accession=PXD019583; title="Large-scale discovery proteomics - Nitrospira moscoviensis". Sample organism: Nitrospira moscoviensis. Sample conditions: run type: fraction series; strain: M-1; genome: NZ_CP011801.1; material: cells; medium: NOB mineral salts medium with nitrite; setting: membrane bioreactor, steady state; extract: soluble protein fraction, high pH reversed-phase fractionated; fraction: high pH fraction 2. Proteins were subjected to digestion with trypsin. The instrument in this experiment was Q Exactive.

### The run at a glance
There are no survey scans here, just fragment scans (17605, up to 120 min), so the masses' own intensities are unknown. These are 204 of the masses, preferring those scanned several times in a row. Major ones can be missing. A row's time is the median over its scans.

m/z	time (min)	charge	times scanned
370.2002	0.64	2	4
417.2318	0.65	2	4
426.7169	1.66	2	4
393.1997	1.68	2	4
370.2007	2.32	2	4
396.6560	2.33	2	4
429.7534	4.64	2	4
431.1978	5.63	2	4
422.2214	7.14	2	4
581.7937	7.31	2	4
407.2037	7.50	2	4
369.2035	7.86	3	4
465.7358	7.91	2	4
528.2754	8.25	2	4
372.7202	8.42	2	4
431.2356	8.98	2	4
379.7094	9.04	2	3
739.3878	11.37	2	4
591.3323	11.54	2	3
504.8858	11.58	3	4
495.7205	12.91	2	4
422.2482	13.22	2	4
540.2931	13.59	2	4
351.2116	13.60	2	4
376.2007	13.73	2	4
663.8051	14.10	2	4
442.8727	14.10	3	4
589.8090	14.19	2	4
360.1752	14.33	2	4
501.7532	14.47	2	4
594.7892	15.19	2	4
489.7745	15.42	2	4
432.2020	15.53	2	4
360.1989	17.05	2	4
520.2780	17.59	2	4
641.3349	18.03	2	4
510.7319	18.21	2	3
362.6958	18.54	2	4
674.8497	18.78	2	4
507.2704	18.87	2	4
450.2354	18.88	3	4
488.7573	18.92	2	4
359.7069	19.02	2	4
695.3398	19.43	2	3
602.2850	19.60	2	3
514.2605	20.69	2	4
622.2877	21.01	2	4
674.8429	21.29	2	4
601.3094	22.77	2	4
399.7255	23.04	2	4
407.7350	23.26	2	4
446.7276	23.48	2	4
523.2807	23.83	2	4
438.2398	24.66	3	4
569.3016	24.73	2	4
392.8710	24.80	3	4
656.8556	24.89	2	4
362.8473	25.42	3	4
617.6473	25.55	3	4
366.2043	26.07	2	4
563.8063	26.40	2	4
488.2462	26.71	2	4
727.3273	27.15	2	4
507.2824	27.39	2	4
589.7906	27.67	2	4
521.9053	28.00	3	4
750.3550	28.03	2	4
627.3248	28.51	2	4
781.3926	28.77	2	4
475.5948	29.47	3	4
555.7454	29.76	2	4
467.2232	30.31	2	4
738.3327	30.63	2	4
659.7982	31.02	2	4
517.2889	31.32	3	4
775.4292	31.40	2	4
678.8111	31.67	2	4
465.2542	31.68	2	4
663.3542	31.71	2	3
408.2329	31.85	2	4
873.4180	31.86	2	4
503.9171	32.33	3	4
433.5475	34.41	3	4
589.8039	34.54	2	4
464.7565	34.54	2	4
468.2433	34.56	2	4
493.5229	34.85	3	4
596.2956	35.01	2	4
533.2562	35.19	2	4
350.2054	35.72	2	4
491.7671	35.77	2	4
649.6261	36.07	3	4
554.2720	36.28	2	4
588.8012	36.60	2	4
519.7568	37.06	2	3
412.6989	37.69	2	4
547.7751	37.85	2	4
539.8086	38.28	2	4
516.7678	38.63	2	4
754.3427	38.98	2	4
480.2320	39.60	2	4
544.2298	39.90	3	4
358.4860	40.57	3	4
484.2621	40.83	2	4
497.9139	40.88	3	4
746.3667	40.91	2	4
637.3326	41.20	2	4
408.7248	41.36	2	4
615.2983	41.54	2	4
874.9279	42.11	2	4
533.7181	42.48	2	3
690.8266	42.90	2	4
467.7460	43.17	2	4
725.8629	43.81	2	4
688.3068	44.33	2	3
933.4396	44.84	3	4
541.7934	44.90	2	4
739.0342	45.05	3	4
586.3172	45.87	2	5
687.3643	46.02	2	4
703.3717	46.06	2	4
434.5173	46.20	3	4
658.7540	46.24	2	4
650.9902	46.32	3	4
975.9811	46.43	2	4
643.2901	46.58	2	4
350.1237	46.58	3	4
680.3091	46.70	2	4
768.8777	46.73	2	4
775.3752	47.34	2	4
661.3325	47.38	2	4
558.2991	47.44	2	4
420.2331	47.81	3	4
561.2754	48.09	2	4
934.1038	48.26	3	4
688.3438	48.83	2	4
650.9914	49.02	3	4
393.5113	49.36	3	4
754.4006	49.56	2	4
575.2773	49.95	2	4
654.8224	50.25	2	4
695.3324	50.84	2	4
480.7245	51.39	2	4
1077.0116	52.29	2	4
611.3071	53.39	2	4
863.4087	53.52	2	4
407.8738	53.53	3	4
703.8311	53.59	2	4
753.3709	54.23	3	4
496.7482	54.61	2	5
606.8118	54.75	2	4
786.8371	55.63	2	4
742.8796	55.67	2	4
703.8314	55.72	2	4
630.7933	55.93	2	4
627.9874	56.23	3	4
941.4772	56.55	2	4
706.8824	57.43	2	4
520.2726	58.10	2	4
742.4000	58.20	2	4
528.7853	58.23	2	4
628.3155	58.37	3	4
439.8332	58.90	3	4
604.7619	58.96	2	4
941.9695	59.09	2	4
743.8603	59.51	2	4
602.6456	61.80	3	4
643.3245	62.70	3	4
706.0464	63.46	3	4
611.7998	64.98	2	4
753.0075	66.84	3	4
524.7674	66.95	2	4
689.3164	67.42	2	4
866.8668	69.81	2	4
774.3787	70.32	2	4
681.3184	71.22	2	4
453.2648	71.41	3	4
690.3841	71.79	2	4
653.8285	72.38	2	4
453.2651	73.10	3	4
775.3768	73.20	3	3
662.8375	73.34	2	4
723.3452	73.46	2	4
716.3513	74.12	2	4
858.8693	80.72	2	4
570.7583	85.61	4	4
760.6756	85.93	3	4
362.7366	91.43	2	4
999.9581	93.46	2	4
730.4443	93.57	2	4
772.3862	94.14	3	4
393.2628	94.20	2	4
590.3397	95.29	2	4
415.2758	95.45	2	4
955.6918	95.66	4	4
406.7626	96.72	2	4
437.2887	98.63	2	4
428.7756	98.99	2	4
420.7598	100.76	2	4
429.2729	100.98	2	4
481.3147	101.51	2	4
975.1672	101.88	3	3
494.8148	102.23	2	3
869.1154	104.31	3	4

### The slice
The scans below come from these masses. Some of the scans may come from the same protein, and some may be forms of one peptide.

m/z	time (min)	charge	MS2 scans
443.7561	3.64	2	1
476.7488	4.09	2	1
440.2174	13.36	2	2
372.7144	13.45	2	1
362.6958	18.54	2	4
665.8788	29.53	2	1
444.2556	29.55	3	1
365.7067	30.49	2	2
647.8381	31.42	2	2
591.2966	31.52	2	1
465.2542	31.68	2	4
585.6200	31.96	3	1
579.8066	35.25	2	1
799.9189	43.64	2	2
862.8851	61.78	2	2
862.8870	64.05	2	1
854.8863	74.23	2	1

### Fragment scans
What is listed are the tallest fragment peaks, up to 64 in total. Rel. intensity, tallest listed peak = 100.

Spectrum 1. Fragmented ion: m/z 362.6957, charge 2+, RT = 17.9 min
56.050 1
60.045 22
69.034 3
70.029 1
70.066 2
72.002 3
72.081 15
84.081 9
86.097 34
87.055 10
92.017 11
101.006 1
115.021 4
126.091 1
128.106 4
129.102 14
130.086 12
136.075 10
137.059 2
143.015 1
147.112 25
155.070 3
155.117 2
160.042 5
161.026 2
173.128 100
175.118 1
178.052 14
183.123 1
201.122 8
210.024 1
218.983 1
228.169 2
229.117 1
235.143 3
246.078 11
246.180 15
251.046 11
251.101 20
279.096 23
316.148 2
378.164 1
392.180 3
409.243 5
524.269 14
Possible sequences: none found

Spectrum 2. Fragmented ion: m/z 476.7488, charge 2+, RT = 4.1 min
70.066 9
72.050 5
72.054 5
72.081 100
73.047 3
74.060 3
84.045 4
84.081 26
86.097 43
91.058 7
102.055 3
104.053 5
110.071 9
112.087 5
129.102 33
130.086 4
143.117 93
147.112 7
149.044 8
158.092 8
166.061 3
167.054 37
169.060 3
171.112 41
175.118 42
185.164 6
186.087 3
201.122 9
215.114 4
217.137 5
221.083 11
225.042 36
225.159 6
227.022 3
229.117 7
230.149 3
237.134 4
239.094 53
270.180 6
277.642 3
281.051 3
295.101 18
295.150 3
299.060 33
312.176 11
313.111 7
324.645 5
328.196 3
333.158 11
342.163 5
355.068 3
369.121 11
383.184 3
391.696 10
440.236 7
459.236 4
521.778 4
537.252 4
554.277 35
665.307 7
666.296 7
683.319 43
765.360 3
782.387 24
Possible sequences:
1. GLVENQHR: 99%
Fragment annotation: y1 175.118, y2 312.176, y3 440.236, y4 554.277, y4(2+) 277.642, y5 683.319, y5(2+) 342.163, y6 782.387, y6(2+) 391.696, b2 171.112, b3 270.180, y1-NH3 158.092, y2-NH3 295.150, y4-NH3 537.252, y5-H2O 665.307, y5-NH3 666.296, y5-H2O(2+) 333.158, y6-NH3 765.360, y6-NH3(2+) 383.184, a2 143.117, internal VE-CO 201.122, internal VE 229.117, Imm-V 72.081, Imm-E-H2O 84.045, Imm-L/I 86.097, Imm-E 102.055, Imm-H 110.071, Imm-R-NH3 112.087

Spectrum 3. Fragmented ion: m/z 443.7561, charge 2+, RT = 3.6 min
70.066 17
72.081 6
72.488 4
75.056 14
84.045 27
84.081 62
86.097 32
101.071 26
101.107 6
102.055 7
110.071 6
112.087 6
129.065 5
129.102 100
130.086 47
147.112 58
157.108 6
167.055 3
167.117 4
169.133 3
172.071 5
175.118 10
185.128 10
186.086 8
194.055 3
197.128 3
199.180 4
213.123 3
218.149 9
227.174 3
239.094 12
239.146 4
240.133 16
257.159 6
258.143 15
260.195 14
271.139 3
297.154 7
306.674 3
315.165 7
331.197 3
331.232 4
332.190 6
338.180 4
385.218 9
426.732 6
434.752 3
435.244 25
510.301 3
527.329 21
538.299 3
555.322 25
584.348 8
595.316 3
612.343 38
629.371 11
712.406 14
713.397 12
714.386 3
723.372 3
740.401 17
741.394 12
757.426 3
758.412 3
Possible sequences:
1. RVEGLGQK: 99%
Fragment annotation: y1 147.112, y3 332.190, b3 385.218, b5 555.322, b6 612.343, b6(2+) 306.674, b7 740.401, y1-H2O 129.102, y1-NH3 130.086, y2-H2O 257.159, y2-NH3 258.143, y3-NH3 315.165, b2-NH3 239.146, b5-NH3 538.299, b6-NH3 595.316, b7-NH3 723.372, a5 527.329, a6 584.348, a7 712.406, precursor-H2O(2+) 434.752, precursor-NH3(2+) 435.244, Imm-V 72.081, Imm-E-H2O 84.045, Imm-K-NH3 84.081, Imm-L/I 86.097, Imm-Q 101.071, Imm-K 101.107, Imm-E 102.055, Imm-R-NH3 112.087

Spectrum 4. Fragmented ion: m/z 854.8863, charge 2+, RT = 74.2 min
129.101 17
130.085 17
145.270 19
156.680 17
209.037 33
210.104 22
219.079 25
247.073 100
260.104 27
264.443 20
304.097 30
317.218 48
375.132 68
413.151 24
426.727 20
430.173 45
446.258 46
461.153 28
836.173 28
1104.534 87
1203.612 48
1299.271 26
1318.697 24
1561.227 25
Possible sequences:
1. GAMDMVTDDEVVEGIK: 90%
Fragment annotation: y3 317.218, y4 446.258, y10 1104.534, y11 1203.612, b3 260.104, b4 375.132, y1-H2O 129.101, y1-NH3 130.085, internal MD-CO 219.079, internal MD 247.073, internal TDDE 461.153

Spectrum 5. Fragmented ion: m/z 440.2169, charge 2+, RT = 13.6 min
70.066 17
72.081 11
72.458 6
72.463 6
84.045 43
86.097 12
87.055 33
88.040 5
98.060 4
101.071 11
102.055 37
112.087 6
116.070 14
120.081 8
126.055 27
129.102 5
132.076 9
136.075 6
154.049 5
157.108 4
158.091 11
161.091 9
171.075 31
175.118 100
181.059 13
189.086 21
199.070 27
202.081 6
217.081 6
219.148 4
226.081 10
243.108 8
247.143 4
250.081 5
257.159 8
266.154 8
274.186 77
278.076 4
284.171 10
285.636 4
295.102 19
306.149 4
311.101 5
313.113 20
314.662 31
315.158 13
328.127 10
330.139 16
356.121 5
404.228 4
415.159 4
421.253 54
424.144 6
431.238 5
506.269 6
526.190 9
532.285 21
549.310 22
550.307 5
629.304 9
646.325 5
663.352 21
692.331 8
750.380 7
Possible sequences:
1. ESNQFVR: 99%
Fragment annotation: y1 175.118, y2 274.186, y3 421.253, y4 549.310, y5 663.352, y6 750.380, b2 217.081, y1-H2O 157.108, y1-NH3 158.091, y2-NH3 257.159, y3-NH3 404.228, y4-NH3 532.285, y5-NH3 646.325, b2-H2O 199.070, b3-H2O 313.113, a1 102.055, a2 189.086, internal SN 202.081, internal FV-CO 219.148, internal NQ 243.108, internal FV 247.143, internal SNQ 330.139, Imm-V 72.081, Imm-E-H2O 84.045, Imm-N 87.055, Imm-Q 101.071, Imm-R-NH3 112.087, Imm-F 120.081

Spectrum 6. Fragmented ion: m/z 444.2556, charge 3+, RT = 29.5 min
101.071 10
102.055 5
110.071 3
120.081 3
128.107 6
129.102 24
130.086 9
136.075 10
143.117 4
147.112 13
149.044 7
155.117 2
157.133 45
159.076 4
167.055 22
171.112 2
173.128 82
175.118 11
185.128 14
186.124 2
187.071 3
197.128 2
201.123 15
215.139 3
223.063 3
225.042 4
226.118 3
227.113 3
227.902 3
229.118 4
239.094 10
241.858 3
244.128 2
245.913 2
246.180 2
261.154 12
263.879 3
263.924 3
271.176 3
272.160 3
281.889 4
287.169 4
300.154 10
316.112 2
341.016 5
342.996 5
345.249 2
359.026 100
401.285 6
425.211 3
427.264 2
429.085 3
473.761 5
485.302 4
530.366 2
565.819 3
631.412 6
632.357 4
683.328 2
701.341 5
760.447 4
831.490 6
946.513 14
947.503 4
Possible sequences:
1. TVAIDAETGKVVK: 99%
Fragment annotation: y1 147.112, y2 246.180, y3 345.249, y3(2+) 173.128, y5 530.366, y6 631.412, y7 760.447, y8 831.490, y9 946.513, y9(2+) 473.761, y11(2+) 565.819, b2 201.123, b3 272.160, y1-H2O 129.102, y1-NH3 130.086, internal TGK 287.169, internal AID 300.154, internal DAE 316.112, Imm-E 102.055

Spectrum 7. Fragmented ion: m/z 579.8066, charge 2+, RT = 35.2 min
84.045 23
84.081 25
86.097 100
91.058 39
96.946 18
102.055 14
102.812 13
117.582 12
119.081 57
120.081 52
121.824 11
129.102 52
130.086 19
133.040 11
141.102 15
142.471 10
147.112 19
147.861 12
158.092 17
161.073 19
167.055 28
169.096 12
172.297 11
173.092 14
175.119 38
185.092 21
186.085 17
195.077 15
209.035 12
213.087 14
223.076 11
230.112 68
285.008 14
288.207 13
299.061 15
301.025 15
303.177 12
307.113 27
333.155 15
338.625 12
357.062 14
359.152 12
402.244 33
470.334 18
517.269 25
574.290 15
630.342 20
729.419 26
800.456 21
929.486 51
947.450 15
Possible sequences:
1. TQEAVIDAVGR: 99%
Fragment annotation: y1 175.119, y4 402.244, y5 517.269, y6 630.342, y7 729.419, y8 800.456, y9 929.486, b2 230.112, b3 359.152, y1-NH3 158.092, b2-NH3 213.087, Imm-E-H2O 84.045, Imm-L/I 86.097, Imm-E 102.055

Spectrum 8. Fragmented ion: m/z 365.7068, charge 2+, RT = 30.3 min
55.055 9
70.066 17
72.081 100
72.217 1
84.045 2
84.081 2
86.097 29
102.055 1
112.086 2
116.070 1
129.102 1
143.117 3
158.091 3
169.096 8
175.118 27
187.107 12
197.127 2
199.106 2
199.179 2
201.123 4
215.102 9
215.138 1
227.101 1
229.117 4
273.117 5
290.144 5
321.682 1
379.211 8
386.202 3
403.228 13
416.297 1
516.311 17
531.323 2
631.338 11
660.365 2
Possible sequences:
1. VEGLGQK: 70%
Fragment annotation: y6 631.338, b2 229.117, y1-H2O 129.102, a2 201.123, Imm-V 72.081, Imm-E-H2O 84.045, Imm-K-NH3 84.081, Imm-L/I 86.097, Imm-E 102.055

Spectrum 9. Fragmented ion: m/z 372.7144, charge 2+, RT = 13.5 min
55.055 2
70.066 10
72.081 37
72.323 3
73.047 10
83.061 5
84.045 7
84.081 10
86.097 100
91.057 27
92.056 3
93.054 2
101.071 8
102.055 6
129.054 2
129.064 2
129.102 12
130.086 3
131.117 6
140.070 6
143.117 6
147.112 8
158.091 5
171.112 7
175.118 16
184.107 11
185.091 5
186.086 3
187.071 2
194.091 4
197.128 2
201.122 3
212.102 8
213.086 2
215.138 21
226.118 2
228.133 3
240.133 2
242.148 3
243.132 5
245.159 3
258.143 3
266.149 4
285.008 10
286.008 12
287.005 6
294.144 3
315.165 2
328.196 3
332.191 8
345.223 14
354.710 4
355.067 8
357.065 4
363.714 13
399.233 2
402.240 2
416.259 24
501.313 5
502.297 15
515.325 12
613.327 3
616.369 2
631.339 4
Possible sequences:
1. LEGLGQK: 98%
Fragment annotation: y1 147.112, y3 332.191, y5 502.297, y6 631.339, b2 243.132, y1-H2O 129.102, y1-NH3 130.086, y2-NH3 258.143, y3-NH3 315.165, y6-H2O 613.327, a2 215.138, internal GLG 228.133, Imm-E-H2O 84.045, Imm-K-NH3 84.081, Imm-L/I 86.097, Imm-Q 101.071, Imm-E 102.055

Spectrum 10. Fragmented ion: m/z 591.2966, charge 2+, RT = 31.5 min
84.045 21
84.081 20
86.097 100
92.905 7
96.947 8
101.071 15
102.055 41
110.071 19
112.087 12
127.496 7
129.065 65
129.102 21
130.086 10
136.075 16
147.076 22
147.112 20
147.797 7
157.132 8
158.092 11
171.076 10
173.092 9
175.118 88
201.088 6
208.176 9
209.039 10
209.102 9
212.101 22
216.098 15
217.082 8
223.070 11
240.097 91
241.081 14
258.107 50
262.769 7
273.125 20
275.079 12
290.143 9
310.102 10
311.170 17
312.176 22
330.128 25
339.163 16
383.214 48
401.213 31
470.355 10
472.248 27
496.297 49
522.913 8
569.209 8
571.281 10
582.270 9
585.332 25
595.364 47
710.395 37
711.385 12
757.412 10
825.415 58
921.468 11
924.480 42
Possible sequences:
1. EQVDDVLAHR: 99%
Fragment annotation: y1 175.118, y2 312.176, y3 383.214, y4 496.297, y5 595.364, y6 710.395, y7 825.415, y8 924.480, b2 258.107, y1-NH3 158.092, b2-H2O 240.097, b2-NH3 241.081, b3-H2O 339.163, a1 102.055, internal AH 209.102, internal VDD 330.128, Imm-E-H2O 84.045, Imm-L/I 86.097, Imm-Q 101.071, Imm-H 110.071, Imm-R-NH3 112.087

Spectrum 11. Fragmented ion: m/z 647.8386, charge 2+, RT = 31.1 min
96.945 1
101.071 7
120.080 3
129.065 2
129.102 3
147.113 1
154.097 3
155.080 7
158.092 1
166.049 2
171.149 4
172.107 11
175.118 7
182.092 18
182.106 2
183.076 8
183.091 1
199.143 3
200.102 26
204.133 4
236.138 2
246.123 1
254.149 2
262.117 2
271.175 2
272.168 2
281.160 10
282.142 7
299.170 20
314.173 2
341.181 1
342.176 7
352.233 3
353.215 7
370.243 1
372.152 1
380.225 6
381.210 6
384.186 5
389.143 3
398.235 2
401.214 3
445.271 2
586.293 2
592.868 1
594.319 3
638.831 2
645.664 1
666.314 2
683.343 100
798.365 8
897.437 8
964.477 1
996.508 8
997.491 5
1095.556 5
Possible sequences:
1. QAVVVDPGGAPER: 99%
Fragment annotation: y1 175.118, y3 401.214, y6 586.293, y7 683.343, y7(2+) 342.176, y8 798.365, y9 897.437, y10 996.508, b2 200.102, b3 299.170, b4 398.235, y1-NH3 158.092, y3-NH3 384.186, y7-NH3 666.314, b2-H2O 182.092, b2-NH3 183.076, b3-H2O 281.160, b3-NH3 282.142, b4-H2O 380.225, b4-NH3 381.210, b6-H2O 594.319, a1 101.071, a2 172.107, a3 271.175, a4 370.243, precursor-H2O(2+) 638.831, internal GA 129.065, internal PG 155.080, internal VV-CO 171.149, internal VV 199.143

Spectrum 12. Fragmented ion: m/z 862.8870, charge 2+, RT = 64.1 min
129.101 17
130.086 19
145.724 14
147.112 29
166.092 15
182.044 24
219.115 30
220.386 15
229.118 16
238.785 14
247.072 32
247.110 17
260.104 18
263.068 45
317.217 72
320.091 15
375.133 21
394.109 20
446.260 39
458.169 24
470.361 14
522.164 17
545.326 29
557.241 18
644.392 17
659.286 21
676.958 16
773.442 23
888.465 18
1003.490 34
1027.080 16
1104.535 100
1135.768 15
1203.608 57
Against scan 4, this peptide measures about 16.00 Da heavier. Shared peaks include that scan's b3, b4, y3, y4, y10 and y11.
Possible sequences:
1. GAMDM[Oxidation]VTDDEVVEGIK: 98%
Fragment annotation: y1 147.112, y3 317.217, y4 446.260, y5 545.326, y6 644.392, y7 773.442, y8 888.465, y9 1003.490, y10 1104.535, y11 1203.608, b3 260.104, b4 375.133, b5 522.164, y1-H2O 129.101, y1-NH3 130.086, b5-CH4SO 458.169, b6-CH4SO 557.241, internal M[Oxidation]V-CO 219.115, internal EV 229.118, internal MD 247.072, internal M[Oxidation]V 247.110, internal DM[Oxidation] 263.068, internal MDM[Oxidation] 394.109

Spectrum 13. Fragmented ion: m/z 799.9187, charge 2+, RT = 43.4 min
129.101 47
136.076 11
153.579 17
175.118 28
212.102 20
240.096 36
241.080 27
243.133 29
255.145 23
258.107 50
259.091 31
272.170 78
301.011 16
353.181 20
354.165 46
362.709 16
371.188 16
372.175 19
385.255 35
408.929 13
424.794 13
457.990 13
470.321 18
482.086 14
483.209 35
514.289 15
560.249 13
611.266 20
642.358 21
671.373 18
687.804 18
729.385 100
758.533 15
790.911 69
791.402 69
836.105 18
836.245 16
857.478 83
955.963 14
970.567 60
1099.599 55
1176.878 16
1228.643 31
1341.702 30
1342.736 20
Possible sequences:
1. QELEELKSQEIPR: 99%
Fragment annotation: y1 175.118, y2 272.170, y3 385.255, y4 514.289, y5 642.358, y6 729.385, y7 857.478, y8 970.567, y9 1099.599, y10 1228.643, y11 1341.702, y11(2+) 671.373, b2 258.107, b3 371.188, y2-NH3 255.145, b2-H2O 240.096, b2-NH3 241.080, b3-H2O 353.181, b3-NH3 354.165, b4-NH3 483.209, b5-H2O 611.266, precursor-H2O(2+) 790.911, precursor-NH3(2+) 791.402, internal EL 243.133, internal EE 259.091, internal ELE 372.175

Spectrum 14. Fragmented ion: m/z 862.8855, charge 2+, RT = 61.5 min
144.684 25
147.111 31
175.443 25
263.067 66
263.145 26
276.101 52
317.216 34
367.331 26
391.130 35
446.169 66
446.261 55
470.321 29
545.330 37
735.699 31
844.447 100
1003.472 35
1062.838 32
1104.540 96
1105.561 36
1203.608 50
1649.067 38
The same precursor as scan 12, but 3 min earlier. A modification may sit on another residue here, which would move the fragments between the two sites. Shared peaks include scan 12's y1, y3, y4, y5, y10 and y11.
Possible sequences:
1. GAM[Oxidation]DMVTDDEVVEGIK: 99%
Fragment annotation: y1 147.111, y3 317.216, y4 446.261, y5 545.330, y10 1104.540, y11 1203.608, b3 276.101, b4 391.130, internal M[Oxidation]D 263.067

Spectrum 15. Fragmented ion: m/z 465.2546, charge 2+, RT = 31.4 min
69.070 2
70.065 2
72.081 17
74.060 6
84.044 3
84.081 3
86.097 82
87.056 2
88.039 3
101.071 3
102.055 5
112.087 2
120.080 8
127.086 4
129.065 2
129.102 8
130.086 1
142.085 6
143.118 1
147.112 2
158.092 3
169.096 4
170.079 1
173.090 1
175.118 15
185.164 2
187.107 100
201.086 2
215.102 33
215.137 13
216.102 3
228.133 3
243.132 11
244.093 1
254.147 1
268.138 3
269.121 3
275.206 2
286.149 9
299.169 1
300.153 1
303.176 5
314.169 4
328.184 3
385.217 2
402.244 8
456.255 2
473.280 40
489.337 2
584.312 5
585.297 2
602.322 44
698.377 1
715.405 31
Possible sequences:
1. DVIEAVQR: 99%
Fragment annotation: y1 175.118, y2 303.176, y3 402.244, y4 473.280, y5 602.322, y6 715.405, b2 215.102, b3 328.184, y1-NH3 158.092, y2-NH3 286.149, y3-NH3 385.217, y5-H2O 584.312, y5-NH3 585.297, y6-NH3 698.377, a1 88.039, a2 187.107, internal EA-CO 173.090, internal EA 201.086, internal IE-CO 215.137, internal VQ 228.133, internal IE 243.132, internal AVQ 299.169, internal EAV 300.153, internal IEA 314.169, Imm-V 72.081, Imm-E-H2O 84.044, Imm-L/I 86.097, Imm-Q 101.071, Imm-E 102.055, Imm-R-NH3 112.087

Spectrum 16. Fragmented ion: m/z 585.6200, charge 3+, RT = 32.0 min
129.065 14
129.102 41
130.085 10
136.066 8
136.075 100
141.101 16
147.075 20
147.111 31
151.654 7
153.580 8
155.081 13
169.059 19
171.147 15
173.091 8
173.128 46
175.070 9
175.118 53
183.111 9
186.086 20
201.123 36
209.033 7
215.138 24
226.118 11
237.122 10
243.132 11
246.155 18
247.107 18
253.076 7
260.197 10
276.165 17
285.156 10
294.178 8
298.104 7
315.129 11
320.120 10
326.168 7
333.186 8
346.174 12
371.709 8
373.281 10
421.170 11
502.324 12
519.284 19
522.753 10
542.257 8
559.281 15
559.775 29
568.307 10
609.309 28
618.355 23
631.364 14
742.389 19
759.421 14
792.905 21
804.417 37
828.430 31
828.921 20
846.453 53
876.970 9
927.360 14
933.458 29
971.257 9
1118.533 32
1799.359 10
Possible sequences:
1. SSYTVVGQEGEVSKER: 99%
Fragment annotation: y1 175.118, y4 519.284, y5 618.355, y7 804.417, y8 933.458, y10 1118.533, y10(2+) 559.775, y11(2+) 609.309, b2 175.070, y9-NH3(2+) 522.753, b3-H2O 320.120, b4-H2O 421.170, a2 147.075, internal VGQ 285.156, internal GQE 315.129, Imm-Y 136.075

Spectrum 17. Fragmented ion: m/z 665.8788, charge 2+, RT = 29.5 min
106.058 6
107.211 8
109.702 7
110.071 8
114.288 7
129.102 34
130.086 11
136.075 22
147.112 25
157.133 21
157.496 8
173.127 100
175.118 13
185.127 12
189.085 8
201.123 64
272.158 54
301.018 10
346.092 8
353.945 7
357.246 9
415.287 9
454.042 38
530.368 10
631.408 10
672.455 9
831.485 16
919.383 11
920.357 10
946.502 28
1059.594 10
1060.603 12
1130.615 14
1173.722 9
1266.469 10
The same neutral mass as scan 6, in a different charge state and at about the same time. Shared peaks include scan 6's b2, b3, y1, y5, y6, y8 and y9.
Possible sequences:
1. TVAIDAETGKVVK: 99%
Fragment annotation: y1 147.112, y5 530.368, y6 631.408, y8 831.485, y9 946.502, y10 1059.594, y11 1130.615, b2 201.123, b3 272.158, y1-H2O 129.102, y1-NH3 130.086, a2 173.127, internal AI-CO 157.133, internal AI 185.127, y10 iso1 1060.603

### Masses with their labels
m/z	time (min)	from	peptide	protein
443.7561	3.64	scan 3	RVEGLGQK	Putative Tol-Pal system protein YbgF (Modular protein) (A0A0K2GGL8)
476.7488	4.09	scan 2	GLVENQHR	Putative Tol-Pal system protein YbgF (Modular protein) (A0A0K2GGL8)
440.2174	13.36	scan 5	ESNQFVR	Putative Hydrolase, beta-lactamase-like (A0A0K2GGN3)
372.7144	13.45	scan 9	LEGLGQK	Putative Tol-Pal system protein YbgF (Modular protein) (A0A0K2GGL8)
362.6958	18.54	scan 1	unknown	-
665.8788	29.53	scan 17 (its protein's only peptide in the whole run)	TVAIDAETGKVVK	PepSY domain-containing protein (A0A0K2GDF8) (rests on one peptide)
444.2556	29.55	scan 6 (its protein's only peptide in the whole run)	TVAIDAETGKVVK	PepSY domain-containing protein (A0A0K2GDF8) (rests on one peptide)
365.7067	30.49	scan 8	VEGLGQK (uncertain)	Putative Tol-Pal system protein YbgF (Modular protein) (A0A0K2GGL8), if the peptide is right
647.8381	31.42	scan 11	QAVVVDPGGAPER	Putative Hydrolase, beta-lactamase-like (A0A0K2GGN3)
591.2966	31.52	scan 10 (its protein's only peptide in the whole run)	EQVDDVLAHR	alr (rests on one peptide)
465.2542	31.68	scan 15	DVIEAVQR	Putative Tol-Pal system protein YbgF (Modular protein) (A0A0K2GGL8)
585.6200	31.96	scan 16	SSYTVVGQEGEVSKER	site-specific DNA-methyltransferase (adenine-specific) (A0A0K2GBR2)
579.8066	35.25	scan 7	TQEAVIDAVGR	thrC
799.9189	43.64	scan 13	QELEELKSQEIPR	Putative Tol-Pal system protein YbgF (Modular protein) (A0A0K2GGL8)
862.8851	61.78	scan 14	GAM[Oxidation]DMVTDDEVVEGIK	thrC
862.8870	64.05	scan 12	GAMDM[Oxidation]VTDDEVVEGIK	thrC
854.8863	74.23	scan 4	GAMDMVTDDEVVEGIK	thrC

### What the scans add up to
- Scans 2, 3, 9, 13 and 15: 5 peptides of Putative Tol-Pal system protein YbgF (Modular protein) (NITMOv2_3694, A0A0K2GGL8). These scans cover residues 69-81, 167-174, 193-200, 286-292 and 303-310 of its 529 residues. Scan 8 may belong here too.
- Scans 4, 7, 12 and 14: 2 peptides of Threonine synthase (thrC, A0A0K2GD70). These scans cover residues 319-334 and 381-391 of its 416 residues.
- Scans 5 and 11: 2 peptides of Putative Hydrolase, beta-lactamase-like (NITMOv2_3709, A0A0K2GGN3). These scans cover residues 28-40 and 205-211 of its 213 residues.